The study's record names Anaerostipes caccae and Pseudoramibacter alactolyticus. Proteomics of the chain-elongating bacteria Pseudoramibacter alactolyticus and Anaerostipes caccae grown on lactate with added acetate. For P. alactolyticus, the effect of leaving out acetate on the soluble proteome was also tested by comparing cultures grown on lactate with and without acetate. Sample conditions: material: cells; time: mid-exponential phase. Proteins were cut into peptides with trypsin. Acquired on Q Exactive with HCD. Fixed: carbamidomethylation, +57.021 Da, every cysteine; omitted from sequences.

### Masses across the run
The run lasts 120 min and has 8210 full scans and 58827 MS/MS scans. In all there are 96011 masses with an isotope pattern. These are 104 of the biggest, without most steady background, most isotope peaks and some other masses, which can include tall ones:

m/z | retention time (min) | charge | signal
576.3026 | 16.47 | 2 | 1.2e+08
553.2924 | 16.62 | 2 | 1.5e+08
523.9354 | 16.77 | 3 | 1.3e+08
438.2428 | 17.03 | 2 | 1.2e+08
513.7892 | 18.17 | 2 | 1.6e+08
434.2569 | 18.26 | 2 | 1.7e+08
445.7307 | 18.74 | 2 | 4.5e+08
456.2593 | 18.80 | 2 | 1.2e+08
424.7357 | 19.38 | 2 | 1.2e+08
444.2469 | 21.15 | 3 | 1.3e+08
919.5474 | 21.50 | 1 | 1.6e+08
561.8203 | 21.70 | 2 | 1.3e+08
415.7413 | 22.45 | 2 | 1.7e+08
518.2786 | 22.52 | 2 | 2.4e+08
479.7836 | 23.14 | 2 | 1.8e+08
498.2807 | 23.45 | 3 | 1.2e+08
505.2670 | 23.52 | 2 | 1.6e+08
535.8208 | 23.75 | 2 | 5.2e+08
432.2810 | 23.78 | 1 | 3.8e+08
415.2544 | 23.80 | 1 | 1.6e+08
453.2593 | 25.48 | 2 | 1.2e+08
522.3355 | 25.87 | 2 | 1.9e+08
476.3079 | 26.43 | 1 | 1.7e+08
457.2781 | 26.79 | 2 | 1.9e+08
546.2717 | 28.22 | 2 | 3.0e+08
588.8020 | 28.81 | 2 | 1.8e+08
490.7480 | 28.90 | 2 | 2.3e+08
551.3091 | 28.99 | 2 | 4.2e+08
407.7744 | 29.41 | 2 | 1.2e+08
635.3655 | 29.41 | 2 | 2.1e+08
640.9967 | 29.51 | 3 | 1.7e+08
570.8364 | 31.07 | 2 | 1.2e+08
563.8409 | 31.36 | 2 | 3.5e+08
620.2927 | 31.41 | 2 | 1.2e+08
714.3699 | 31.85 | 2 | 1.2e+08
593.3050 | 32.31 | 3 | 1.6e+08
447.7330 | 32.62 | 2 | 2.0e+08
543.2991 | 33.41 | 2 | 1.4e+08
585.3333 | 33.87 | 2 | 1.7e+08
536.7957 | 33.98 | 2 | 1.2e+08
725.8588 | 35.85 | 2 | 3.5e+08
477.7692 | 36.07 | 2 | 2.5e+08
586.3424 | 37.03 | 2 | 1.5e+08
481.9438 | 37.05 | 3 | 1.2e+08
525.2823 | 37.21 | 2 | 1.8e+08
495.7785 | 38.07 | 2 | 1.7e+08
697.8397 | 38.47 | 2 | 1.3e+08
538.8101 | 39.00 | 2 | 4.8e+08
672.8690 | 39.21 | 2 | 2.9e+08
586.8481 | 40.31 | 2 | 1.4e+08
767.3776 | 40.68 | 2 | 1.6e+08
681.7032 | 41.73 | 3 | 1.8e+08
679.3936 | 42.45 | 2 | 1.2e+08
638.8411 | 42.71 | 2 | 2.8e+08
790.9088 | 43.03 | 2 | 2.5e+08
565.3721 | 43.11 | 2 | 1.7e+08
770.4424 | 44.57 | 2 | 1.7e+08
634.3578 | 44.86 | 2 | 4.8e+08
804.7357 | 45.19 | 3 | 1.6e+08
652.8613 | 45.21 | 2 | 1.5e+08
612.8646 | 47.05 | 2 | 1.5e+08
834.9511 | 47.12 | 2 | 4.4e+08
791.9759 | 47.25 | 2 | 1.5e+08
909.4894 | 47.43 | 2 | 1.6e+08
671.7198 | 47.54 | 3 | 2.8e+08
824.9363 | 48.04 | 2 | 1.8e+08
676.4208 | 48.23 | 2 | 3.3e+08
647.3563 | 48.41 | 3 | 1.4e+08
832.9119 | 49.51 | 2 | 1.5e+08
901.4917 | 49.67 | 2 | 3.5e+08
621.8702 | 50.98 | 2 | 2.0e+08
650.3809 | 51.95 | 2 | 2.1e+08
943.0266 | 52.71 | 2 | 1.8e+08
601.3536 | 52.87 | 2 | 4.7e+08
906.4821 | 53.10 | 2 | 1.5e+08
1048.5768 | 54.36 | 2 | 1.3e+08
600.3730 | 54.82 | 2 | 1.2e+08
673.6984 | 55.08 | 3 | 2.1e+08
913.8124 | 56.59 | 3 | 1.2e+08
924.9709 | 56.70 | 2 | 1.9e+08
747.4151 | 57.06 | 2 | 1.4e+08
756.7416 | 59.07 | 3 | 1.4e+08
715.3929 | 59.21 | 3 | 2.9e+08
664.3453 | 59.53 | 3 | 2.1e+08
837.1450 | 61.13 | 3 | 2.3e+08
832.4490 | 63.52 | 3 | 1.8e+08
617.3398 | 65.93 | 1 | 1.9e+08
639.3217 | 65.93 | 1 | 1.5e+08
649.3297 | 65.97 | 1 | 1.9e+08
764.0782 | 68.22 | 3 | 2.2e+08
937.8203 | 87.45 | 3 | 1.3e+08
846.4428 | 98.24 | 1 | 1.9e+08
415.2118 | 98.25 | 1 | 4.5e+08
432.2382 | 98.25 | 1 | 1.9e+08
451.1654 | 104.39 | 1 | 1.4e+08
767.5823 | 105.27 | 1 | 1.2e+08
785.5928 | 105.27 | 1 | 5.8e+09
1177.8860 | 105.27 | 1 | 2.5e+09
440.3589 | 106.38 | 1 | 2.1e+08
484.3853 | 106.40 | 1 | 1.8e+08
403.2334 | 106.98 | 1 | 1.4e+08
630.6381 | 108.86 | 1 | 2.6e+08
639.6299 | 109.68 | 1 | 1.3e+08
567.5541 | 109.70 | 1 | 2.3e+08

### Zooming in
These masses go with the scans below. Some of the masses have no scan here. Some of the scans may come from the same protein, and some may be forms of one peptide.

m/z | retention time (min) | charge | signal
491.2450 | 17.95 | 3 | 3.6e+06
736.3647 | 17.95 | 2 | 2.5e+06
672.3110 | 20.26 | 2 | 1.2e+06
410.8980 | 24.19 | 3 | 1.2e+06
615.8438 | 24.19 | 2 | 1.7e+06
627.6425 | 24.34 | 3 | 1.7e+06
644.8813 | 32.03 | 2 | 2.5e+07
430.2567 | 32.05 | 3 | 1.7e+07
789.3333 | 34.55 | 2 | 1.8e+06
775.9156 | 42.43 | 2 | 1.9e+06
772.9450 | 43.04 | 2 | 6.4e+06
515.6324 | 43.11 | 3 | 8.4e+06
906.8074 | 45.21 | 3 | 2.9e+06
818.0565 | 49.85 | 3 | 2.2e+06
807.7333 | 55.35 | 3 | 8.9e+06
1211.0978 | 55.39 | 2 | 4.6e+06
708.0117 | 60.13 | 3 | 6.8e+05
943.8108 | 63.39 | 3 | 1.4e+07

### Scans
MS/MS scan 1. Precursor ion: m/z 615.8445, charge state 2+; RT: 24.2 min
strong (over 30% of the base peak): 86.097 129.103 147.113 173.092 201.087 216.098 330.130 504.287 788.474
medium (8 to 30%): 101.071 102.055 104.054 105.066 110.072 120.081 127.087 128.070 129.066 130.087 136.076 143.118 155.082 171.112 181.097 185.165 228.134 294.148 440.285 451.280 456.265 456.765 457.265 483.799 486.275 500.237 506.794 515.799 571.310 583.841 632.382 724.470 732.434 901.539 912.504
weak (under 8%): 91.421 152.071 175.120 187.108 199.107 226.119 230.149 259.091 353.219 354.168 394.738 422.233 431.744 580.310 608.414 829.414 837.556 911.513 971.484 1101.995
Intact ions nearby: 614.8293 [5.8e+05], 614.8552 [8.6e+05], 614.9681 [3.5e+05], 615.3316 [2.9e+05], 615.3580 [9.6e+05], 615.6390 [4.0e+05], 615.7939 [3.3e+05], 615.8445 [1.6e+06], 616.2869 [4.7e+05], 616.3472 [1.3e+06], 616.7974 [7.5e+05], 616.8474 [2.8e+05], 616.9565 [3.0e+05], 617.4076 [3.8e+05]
Hits: {"AEELGVKPLM[Oxidation]K": "confident"}
Assigned peaks: 86.097 immonium L/I; 102.055 immonium E; 104.054 immonium M; 129.103 y1-H2O; 130.087 y1-NH3; 143.118 internal LG-CO; 147.113 y1; 171.112 internal LG; 173.092 a2; 201.087 b2; 230.149 y2-CH4SO; 259.091 internal EE; 294.148 y2; 330.130 b3; 394.738 y7++; 440.285 y4-CH4SO; 451.280 y8++; 483.799 y9-CH4SO++; 486.275 y4-H2O; 500.237 b5; 504.287 y4; 506.794 y9-H2O++; 515.799 y9++; 571.310 y10-H2O++; 583.841 p-CH4SO++; 632.382 y5; 724.470 y7-CH4SO; 788.474 y7; 837.556 y8-CH4SO

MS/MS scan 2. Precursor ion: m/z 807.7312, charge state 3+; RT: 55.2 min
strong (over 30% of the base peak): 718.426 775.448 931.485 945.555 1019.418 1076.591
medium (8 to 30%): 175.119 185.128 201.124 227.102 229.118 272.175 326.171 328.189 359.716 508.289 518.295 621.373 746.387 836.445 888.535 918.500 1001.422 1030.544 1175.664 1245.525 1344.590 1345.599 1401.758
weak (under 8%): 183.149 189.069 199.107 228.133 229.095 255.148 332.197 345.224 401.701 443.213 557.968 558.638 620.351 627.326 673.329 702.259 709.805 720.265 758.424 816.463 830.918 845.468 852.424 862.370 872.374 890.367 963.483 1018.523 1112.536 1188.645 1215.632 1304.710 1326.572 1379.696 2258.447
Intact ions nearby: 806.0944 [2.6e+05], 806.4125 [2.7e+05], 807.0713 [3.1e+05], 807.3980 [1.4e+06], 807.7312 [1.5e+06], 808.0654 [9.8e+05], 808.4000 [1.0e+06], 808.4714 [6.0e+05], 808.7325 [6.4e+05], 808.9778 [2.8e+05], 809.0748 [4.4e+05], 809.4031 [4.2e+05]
Hits: {"WIGGTSAGCEPEVMGLGPIYAVR at M+1": "confident"}
Assigned peaks: 175.119 y1; 189.069 internal MG; 199.107 internal EP-CO; 201.124 internal EV-CO; 227.102 internal EP; 228.133 internal IGG; 229.118 internal EV; 272.175 a2; 326.171 internal PEV; 345.224 y3; 359.716 y6++; 508.289 y4; 621.373 y5; 673.329 b7; 718.426 y6; 758.424 y7-NH3; 775.448 y7; 872.374 b9-H2O; 888.535 y8; 945.555 y9; 1001.422 b10-H2O; 1019.418 b10; 1076.591 y10; 1175.664 y11; 1245.525 b12; 1304.710 y12; 1326.572 b13-H2O; 1344.590 b13; 1345.599 b13 13C; 1401.758 y13

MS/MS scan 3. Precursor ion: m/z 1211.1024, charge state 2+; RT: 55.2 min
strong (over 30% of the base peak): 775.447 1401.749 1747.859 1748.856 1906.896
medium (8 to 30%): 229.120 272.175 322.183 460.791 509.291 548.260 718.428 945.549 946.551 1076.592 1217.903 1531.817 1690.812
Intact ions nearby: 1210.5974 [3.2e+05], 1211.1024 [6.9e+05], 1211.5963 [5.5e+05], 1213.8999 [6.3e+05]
Hits: {"WIGGTSAGCEPEVMGLGPIYAVR at M+1": "fairly confident"}
Assigned peaks: 229.120 internal EV; 272.175 a2; 718.428 y6; 775.447 y7; 945.549 y9; 946.551 y9 13C; 1076.592 y10; 1401.749 y13; 1690.812 y15; 1747.859 y16; 1748.856 y16 13C

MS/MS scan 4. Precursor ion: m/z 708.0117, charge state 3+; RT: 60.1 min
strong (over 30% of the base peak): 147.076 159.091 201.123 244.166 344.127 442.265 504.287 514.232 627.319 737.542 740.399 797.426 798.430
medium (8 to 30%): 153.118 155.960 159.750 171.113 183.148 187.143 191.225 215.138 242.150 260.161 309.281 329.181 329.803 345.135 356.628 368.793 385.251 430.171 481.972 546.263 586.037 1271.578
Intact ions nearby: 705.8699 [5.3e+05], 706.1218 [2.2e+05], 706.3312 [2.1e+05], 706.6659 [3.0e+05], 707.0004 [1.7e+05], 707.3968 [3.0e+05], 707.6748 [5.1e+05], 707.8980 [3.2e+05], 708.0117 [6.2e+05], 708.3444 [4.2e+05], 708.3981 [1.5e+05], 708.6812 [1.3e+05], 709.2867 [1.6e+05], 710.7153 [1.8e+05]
Hits: {"GLASLCVGGGM[Oxidation]GVASVWENLQ at M+1": "leaning", "GLASLCVGGGMGVASVW[Oxidation]ENLQ at M+1": "doubtful"}
Assigned peaks (top candidate): 147.076 y1; 159.091 immonium W; 171.113 b2; 242.150 b3; 260.161 y2; 329.181 b4; 430.171 internal WEN; 442.265 b5

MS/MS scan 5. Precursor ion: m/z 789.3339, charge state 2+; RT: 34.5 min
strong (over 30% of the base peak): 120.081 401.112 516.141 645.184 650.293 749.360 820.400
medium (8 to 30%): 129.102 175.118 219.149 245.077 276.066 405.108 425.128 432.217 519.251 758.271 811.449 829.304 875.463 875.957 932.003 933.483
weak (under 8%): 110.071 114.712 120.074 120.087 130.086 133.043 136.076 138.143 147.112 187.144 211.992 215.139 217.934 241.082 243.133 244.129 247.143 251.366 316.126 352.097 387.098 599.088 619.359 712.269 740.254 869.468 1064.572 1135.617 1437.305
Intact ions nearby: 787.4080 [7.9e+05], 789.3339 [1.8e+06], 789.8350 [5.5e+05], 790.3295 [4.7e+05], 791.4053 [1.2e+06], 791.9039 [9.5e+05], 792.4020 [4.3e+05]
Hits: {"[Gln->pyro-Glu]-QECDEIAVMSQER": "confident"}
Assigned peaks: 133.043 immonium C(cam); 175.118 y1; 215.139 internal EI-CO; 241.082 b2; 243.133 internal EI; 245.077 internal DE; 276.066 internal CD; 387.098 internal ECD-H2O; 401.112 b3; 405.108 internal ECD; 432.217 y3; 516.141 b4; 519.251 y4; 645.184 b5; 650.293 y5; 740.254 b6-H2O; 749.360 y6; 758.271 b6; 820.400 y7; 829.304 b7; 933.483 y8

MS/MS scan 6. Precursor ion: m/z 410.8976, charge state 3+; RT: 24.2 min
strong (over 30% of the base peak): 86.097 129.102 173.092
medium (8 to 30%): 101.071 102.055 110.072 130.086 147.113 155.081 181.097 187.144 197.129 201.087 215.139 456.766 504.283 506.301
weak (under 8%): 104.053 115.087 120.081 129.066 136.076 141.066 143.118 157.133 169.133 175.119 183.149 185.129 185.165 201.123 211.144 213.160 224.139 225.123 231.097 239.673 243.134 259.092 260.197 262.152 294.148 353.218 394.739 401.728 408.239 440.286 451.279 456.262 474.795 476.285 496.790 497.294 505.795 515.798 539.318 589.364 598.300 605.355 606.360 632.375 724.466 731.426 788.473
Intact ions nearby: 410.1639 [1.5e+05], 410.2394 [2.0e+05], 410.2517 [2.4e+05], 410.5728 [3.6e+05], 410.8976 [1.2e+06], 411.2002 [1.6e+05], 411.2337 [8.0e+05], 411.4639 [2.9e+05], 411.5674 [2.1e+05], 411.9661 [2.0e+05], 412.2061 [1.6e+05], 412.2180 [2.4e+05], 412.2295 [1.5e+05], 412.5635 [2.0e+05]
Same neutral mass as scan 1, at another charge and at about the same time. The peaks in common include scan 1's y1, y2, y4, y5, y7, y7++, y8++ and y9++.
Hits: {"AEELGVKPLM[Oxidation]K": "confident"}
Assigned peaks: 86.097 immonium L/I; 102.055 immonium E; 104.053 immonium M; 129.102 y1-H2O; 130.086 y1-NH3; 147.113 y1; 173.092 a2; 201.087 b2; 294.148 y2; 394.739 y7++; 440.286 y4-CH4SO; 451.279 y8++; 504.283 y4; 515.798 y9++; 632.375 y5; 724.466 y7-CH4SO; 788.473 y7

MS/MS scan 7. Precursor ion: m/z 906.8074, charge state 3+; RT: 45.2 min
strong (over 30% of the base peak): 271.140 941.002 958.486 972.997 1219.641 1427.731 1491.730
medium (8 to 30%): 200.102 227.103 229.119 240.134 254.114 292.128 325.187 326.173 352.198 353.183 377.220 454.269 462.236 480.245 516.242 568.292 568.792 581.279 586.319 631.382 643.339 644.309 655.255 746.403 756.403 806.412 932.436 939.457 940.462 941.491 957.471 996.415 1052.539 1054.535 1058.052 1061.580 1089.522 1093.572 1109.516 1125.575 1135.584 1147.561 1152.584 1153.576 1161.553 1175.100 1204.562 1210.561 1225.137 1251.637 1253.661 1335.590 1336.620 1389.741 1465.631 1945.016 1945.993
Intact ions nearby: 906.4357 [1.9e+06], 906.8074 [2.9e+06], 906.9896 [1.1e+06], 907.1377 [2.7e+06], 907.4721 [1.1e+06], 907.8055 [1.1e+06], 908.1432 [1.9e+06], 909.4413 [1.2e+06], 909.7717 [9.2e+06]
Hits: {"QAAVYAGIPVEKPALTLNNLCGSGM[Oxidation]K": "fairly confident"}
Assigned peaks: 200.102 b2; 254.114 b3-NH3; 271.140 b3; 292.128 internal YAG; 326.173 internal PVE; 352.198 b4-H2O; 353.183 b4-NH3; 454.269 internal PVEK; 516.242 b5-NH3; 644.309 b7-NH3; 655.255 y6; 756.403 b8-H2O; 941.002 y18-CH4SO++; 972.997 y18++; 996.415 y9; 1058.052 y20++; 1093.572 y21++; 1109.516 y10; 1175.100 y22++; 1210.561 y11; 1251.637 y24-NH3++; 1427.731 y14-CH4SO; 1491.730 y14

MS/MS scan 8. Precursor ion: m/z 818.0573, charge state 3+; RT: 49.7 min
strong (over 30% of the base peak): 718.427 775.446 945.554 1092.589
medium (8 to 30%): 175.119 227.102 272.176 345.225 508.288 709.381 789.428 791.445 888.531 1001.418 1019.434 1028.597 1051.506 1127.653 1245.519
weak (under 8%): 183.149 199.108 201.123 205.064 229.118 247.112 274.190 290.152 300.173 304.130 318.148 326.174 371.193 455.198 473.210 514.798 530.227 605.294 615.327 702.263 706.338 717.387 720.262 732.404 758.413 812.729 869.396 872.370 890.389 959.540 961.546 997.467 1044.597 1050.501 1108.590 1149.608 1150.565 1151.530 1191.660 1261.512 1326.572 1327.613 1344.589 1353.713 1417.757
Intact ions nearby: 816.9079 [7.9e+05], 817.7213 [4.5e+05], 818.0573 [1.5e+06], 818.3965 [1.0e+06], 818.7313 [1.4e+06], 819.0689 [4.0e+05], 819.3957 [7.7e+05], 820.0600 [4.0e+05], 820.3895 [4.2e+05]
Hits: {"WIGGTSAGCEP[Oxidation]EVM[Oxidation]GLGPIYAVR": "tentative", "W[Oxidation]IGGTSAGCEPEVM[Oxidation]GLGPIYAVR": "doubtful"}
Assigned peaks (top candidate): 175.119 y1; 201.123 internal EV-CO; 205.064 internal M[Oxidation]G; 229.118 internal EV; 247.112 internal VM[Oxidation]; 272.176 a2; 274.190 y2; 300.173 b2; 318.148 internal M[Oxidation]GL; 345.225 y3; 508.288 y4; 717.387 y13++; 718.427 y6; 758.413 y7-NH3; 775.446 y7; 872.370 b9-H2O; 888.531 y8; 890.389 b9; 945.554 y9; 1001.418 b10-H2O; 1019.434 b10; 1028.597 y10-CH4SO; 1092.589 y10; 1127.653 y11-CH4SO; 1191.660 y11; 1261.512 b12

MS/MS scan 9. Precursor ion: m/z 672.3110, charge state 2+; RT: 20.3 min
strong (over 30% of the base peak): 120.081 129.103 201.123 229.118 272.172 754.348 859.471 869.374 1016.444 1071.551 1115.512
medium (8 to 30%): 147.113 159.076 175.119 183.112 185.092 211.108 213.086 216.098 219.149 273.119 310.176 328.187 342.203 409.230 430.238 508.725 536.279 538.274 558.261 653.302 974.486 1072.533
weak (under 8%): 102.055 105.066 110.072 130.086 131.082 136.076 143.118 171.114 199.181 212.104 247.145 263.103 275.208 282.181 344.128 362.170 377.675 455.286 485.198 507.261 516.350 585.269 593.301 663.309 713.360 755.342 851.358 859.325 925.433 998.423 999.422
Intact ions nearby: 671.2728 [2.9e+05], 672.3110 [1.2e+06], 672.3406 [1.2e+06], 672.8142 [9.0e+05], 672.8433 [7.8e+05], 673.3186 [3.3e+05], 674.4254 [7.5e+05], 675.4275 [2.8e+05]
Hits: {"EVVFDTDEHPR": "fairly confident"}
Assigned peaks: 102.055 a1; 110.072 immonium H; 120.081 immonium F; 175.119 y1; 201.123 a2; 211.108 b2-H2O; 219.149 internal VF-CO; 229.118 b2; 247.145 internal VF; 263.103 internal FD; 272.172 y2; 310.176 b3-H2O; 328.187 b3; 362.170 internal VFD; 377.675 y6++; 409.230 y3; 508.725 y8++; 538.274 y4; 558.261 y9++; 653.302 y5; 663.309 p-H2O++; 754.348 y6; 851.358 y7-H2O; 869.374 y7; 999.422 y8-NH3; 1016.444 y8; 1115.512 y9
Probably co-isolated: TGNPDPMDQLKK (2+, m/z 672.34): 147.113 y1; 159.076 b2; 273.119 b3; 275.208 y2; 485.198 b5; 516.350 y4; 859.471 y7; 1071.551 y9

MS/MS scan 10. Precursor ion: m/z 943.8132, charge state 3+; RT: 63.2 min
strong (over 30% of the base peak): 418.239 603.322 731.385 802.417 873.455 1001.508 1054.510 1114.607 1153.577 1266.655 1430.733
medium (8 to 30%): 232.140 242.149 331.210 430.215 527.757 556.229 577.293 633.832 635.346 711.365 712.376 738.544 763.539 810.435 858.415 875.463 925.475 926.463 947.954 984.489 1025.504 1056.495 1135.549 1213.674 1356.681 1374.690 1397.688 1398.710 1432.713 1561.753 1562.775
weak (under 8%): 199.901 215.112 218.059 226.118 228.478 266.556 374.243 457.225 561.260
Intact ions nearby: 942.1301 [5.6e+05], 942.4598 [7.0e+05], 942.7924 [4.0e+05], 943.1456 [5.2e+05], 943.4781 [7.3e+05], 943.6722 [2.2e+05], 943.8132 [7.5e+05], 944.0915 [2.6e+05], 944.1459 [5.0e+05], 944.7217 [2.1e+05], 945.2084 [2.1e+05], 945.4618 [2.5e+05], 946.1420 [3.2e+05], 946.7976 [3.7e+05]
Hits: {"AGIKPEDVDEVLMGCVLQAAQGQSVGR at M+2": "confident"}
Assigned peaks: 215.112 y2-NH3; 218.059 internal GC; 232.140 y2; 242.149 b3; 331.210 y3; 418.239 y4; 430.215 internal GCVL; 527.757 b10++; 556.229 internal PEDVD; 577.293 b11++; 603.322 y6; 633.832 b12++; 711.365 b7; 731.385 y7; 802.417 y8; 810.435 b8; 873.455 y9; 925.475 b9; 984.489 y10-NH3; 1001.508 y10; 1054.510 b10; 1114.607 y11; 1135.549 b11-H2O; 1153.577 b11; 1213.674 y12; 1266.655 b12; 1356.681 y13-NH3; 1397.688 b13; 1430.733 y14; 1561.753 y15

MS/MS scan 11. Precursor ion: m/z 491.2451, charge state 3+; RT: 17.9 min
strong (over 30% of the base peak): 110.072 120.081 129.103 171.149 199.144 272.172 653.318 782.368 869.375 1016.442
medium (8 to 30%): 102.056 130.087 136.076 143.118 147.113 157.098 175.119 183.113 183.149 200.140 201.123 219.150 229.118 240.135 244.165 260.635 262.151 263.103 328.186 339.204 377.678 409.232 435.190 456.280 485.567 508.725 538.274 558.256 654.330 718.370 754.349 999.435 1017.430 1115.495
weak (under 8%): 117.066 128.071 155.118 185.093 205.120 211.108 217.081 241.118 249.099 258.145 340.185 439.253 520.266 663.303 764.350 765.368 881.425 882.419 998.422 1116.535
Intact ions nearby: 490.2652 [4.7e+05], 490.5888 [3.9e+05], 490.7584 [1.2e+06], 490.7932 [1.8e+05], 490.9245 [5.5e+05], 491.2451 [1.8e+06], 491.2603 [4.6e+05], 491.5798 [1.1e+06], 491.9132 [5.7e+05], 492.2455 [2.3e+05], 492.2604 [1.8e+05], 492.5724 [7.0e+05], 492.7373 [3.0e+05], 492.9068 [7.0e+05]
Compared with scan 9, the neutral mass is about 128.11 Da heavier. Shared peaks include scan 9's y3, y4, y6, y6++, y7, y8, y8++ and y9++.
Hits: {"KEVVFDTDEHPR": "confident"}
Assigned peaks: 102.056 immonium E; 110.072 immonium H; 120.081 immonium F; 171.149 internal VV-CO; 175.119 y1; 199.144 internal VV; 201.123 internal EV-CO; 205.120 y3++; 211.108 internal EV-H2O; 217.081 internal DT; 229.118 internal EV; 240.135 b2-H2O; 241.118 b2-NH3; 258.145 b2; 260.635 y4-H2O++; 263.103 internal FD; 272.172 y2; 328.186 internal EVV; 339.204 b3-H2O; 340.185 b3-NH3; 377.678 y6++; 409.232 y3; 435.190 y7++; 439.253 b4-NH3; 456.280 b4; 485.567 p-NH3+++; 508.725 y8++; 520.266 y4-H2O; 538.274 y4; 558.256 y9++; 663.303 y11-H2O++; 718.370 b6; 754.349 y6; 869.375 y7; 998.422 y8-H2O; 1016.442 y8

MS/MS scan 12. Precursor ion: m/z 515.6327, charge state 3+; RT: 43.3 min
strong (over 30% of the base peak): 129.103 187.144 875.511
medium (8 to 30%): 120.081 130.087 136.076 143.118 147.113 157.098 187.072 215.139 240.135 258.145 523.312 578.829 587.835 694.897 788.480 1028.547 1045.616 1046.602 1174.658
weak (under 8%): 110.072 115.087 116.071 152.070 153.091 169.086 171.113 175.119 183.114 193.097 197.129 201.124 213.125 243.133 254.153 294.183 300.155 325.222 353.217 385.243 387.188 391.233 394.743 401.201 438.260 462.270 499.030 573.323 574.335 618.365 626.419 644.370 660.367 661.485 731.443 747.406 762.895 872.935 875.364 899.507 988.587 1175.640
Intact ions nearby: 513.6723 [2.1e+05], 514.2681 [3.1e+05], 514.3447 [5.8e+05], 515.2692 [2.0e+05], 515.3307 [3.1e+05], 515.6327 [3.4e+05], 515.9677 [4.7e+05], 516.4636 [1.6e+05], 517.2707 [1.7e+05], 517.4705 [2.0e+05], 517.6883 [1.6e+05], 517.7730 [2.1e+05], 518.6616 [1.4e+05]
Hits: {"GVTLEGISGLRPAFK": "confident"}
Assigned peaks: 120.081 immonium F; 129.103 a2; 130.087 y1-NH3; 143.118 internal GI-CO; 147.113 y1; 157.098 b2; 171.113 internal GI; 183.114 y3++; 187.072 internal EG; 187.144 internal TL-CO; 197.129 internal TL-H2O; 201.124 internal VT; 215.139 internal TL; 240.135 b3-H2O; 243.133 internal LE; 258.145 b3; 294.183 y2; 300.155 internal LEG; 353.217 b4-H2O; 387.188 internal EGIS; 394.743 y7++; 401.201 internal TLEG; 438.260 y8++; 462.270 y4; 523.312 y10++; 578.829 y11-H2O++; 587.835 y11++; 618.365 y5; 644.370 y12++; 694.897 y13++; 788.480 y7; 875.511 y8; 988.587 y9; 1045.616 y10; 1174.658 y11

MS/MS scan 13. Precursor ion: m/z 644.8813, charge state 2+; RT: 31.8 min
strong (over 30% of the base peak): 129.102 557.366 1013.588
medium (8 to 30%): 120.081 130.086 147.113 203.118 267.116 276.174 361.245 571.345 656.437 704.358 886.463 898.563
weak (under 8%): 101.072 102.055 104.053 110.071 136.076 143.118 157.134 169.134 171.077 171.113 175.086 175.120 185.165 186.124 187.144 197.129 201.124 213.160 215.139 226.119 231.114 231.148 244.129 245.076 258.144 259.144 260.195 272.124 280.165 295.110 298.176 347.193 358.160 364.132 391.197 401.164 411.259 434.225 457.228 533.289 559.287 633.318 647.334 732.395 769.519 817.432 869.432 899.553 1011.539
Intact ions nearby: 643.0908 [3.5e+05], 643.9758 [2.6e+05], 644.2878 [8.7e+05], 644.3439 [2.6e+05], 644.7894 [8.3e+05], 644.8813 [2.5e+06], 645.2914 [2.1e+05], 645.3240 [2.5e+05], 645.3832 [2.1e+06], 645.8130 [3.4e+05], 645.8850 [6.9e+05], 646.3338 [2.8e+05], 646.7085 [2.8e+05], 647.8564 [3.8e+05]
Hits: {"FKDEIVPVTIK": "confident"}
Assigned peaks: 102.055 immonium E; 120.081 immonium F; 129.102 y1-H2O; 130.086 y1-NH3; 147.113 y1; 169.134 internal VP-CO; 185.165 internal IV-CO; 187.144 internal TI-CO; 197.129 internal VP; 201.124 internal VT; 213.160 internal IV; 215.139 internal TI; 244.129 internal KD; 245.076 internal DE; 259.144 b2-NH3; 260.195 y2; 276.174 b2; 280.165 internal PVT-H2O; 298.176 internal PVT; 358.160 internal DEI; 361.245 y3; 391.197 b3; 411.259 internal PVTI; 457.228 internal DEIV; 557.366 y5; 571.345 y10++; 633.318 b5; 656.437 y6; 732.395 b6; 769.519 y7; 898.563 y8; 1011.539 b9-H2O; 1013.588 y9

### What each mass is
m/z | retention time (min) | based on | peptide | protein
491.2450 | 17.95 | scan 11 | KEVVFDTDEHPR | Acetyl-CoA acetyltransferase (E6MHW2)
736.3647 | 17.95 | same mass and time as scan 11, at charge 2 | KEVVFDTDEHPR | Acetyl-CoA acetyltransferase (E6MHW2)
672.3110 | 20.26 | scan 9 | EVVFDTDEHPR | Acetyl-CoA acetyltransferase (E6MHW2)
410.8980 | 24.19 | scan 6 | AEELGVKPLM[Oxidation]K | Acetyl-CoA acetyltransferase (E6MHW2)
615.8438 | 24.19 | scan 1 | AEELGVKPLM[Oxidation]K | Acetyl-CoA acetyltransferase (E6MHW2)
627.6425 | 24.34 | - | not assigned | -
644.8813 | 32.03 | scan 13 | FKDEIVPVTIK | Acetyl-CoA acetyltransferase (E6MHW2)
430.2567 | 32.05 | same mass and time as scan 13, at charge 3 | FKDEIVPVTIK | Acetyl-CoA acetyltransferase (E6MHW2)
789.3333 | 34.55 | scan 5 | [Gln->pyro-Glu]-QECDEIAVMSQER | Acetyl-CoA acetyltransferase (E6MHW2)
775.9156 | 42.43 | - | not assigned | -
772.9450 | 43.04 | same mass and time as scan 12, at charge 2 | GVTLEGISGLRPAFK | Acetyl-CoA acetyltransferase (E6MHW2)
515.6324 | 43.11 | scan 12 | GVTLEGISGLRPAFK | Acetyl-CoA acetyltransferase (E6MHW2)
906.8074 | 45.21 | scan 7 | QAAVYAGIPVEKPALTLNNLCGSGM[Oxidation]K | Acetyl-CoA acetyltransferase (E6MHW2)
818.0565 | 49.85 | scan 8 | WIGGTSAGCEP[Oxidation]EVM[Oxidation]GLGPIYAVR (uncertain) | Acetyl-CoA acetyltransferase (E6MHW2), if the peptide is right
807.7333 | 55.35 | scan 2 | WIGGTSAGCEPEVMGLGPIYAVR at M+1 | Acetyl-CoA acetyltransferase (E6MHW2)
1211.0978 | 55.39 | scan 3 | WIGGTSAGCEPEVMGLGPIYAVR at M+1 | Acetyl-CoA acetyltransferase (E6MHW2)
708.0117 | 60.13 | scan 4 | GLASLCVGGGM[Oxidation]GVASVWENLQ at M+1 (site uncertain) | Acetyl-CoA acetyltransferase (E6MHW2)
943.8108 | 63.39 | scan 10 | AGIKPEDVDEVLMGCVLQAAQGQSVGR at M+2 | Acetyl-CoA acetyltransferase (E6MHW2)

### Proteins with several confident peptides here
- Scans 1, 2, 3, 4, 5, 6, 7, 9, 10, 11, 12 and 13: 10 peptides of Acetyl-CoA acetyltransferase (HMP0721_1667, E6MHW2, Pseudoramibacter alactolyticus). These scans cover residues 47-99, 179-191, 201-211, 215-226, 228-242, 270-303 and 379-399 of its 399 residues. Scan 8 may belong here too.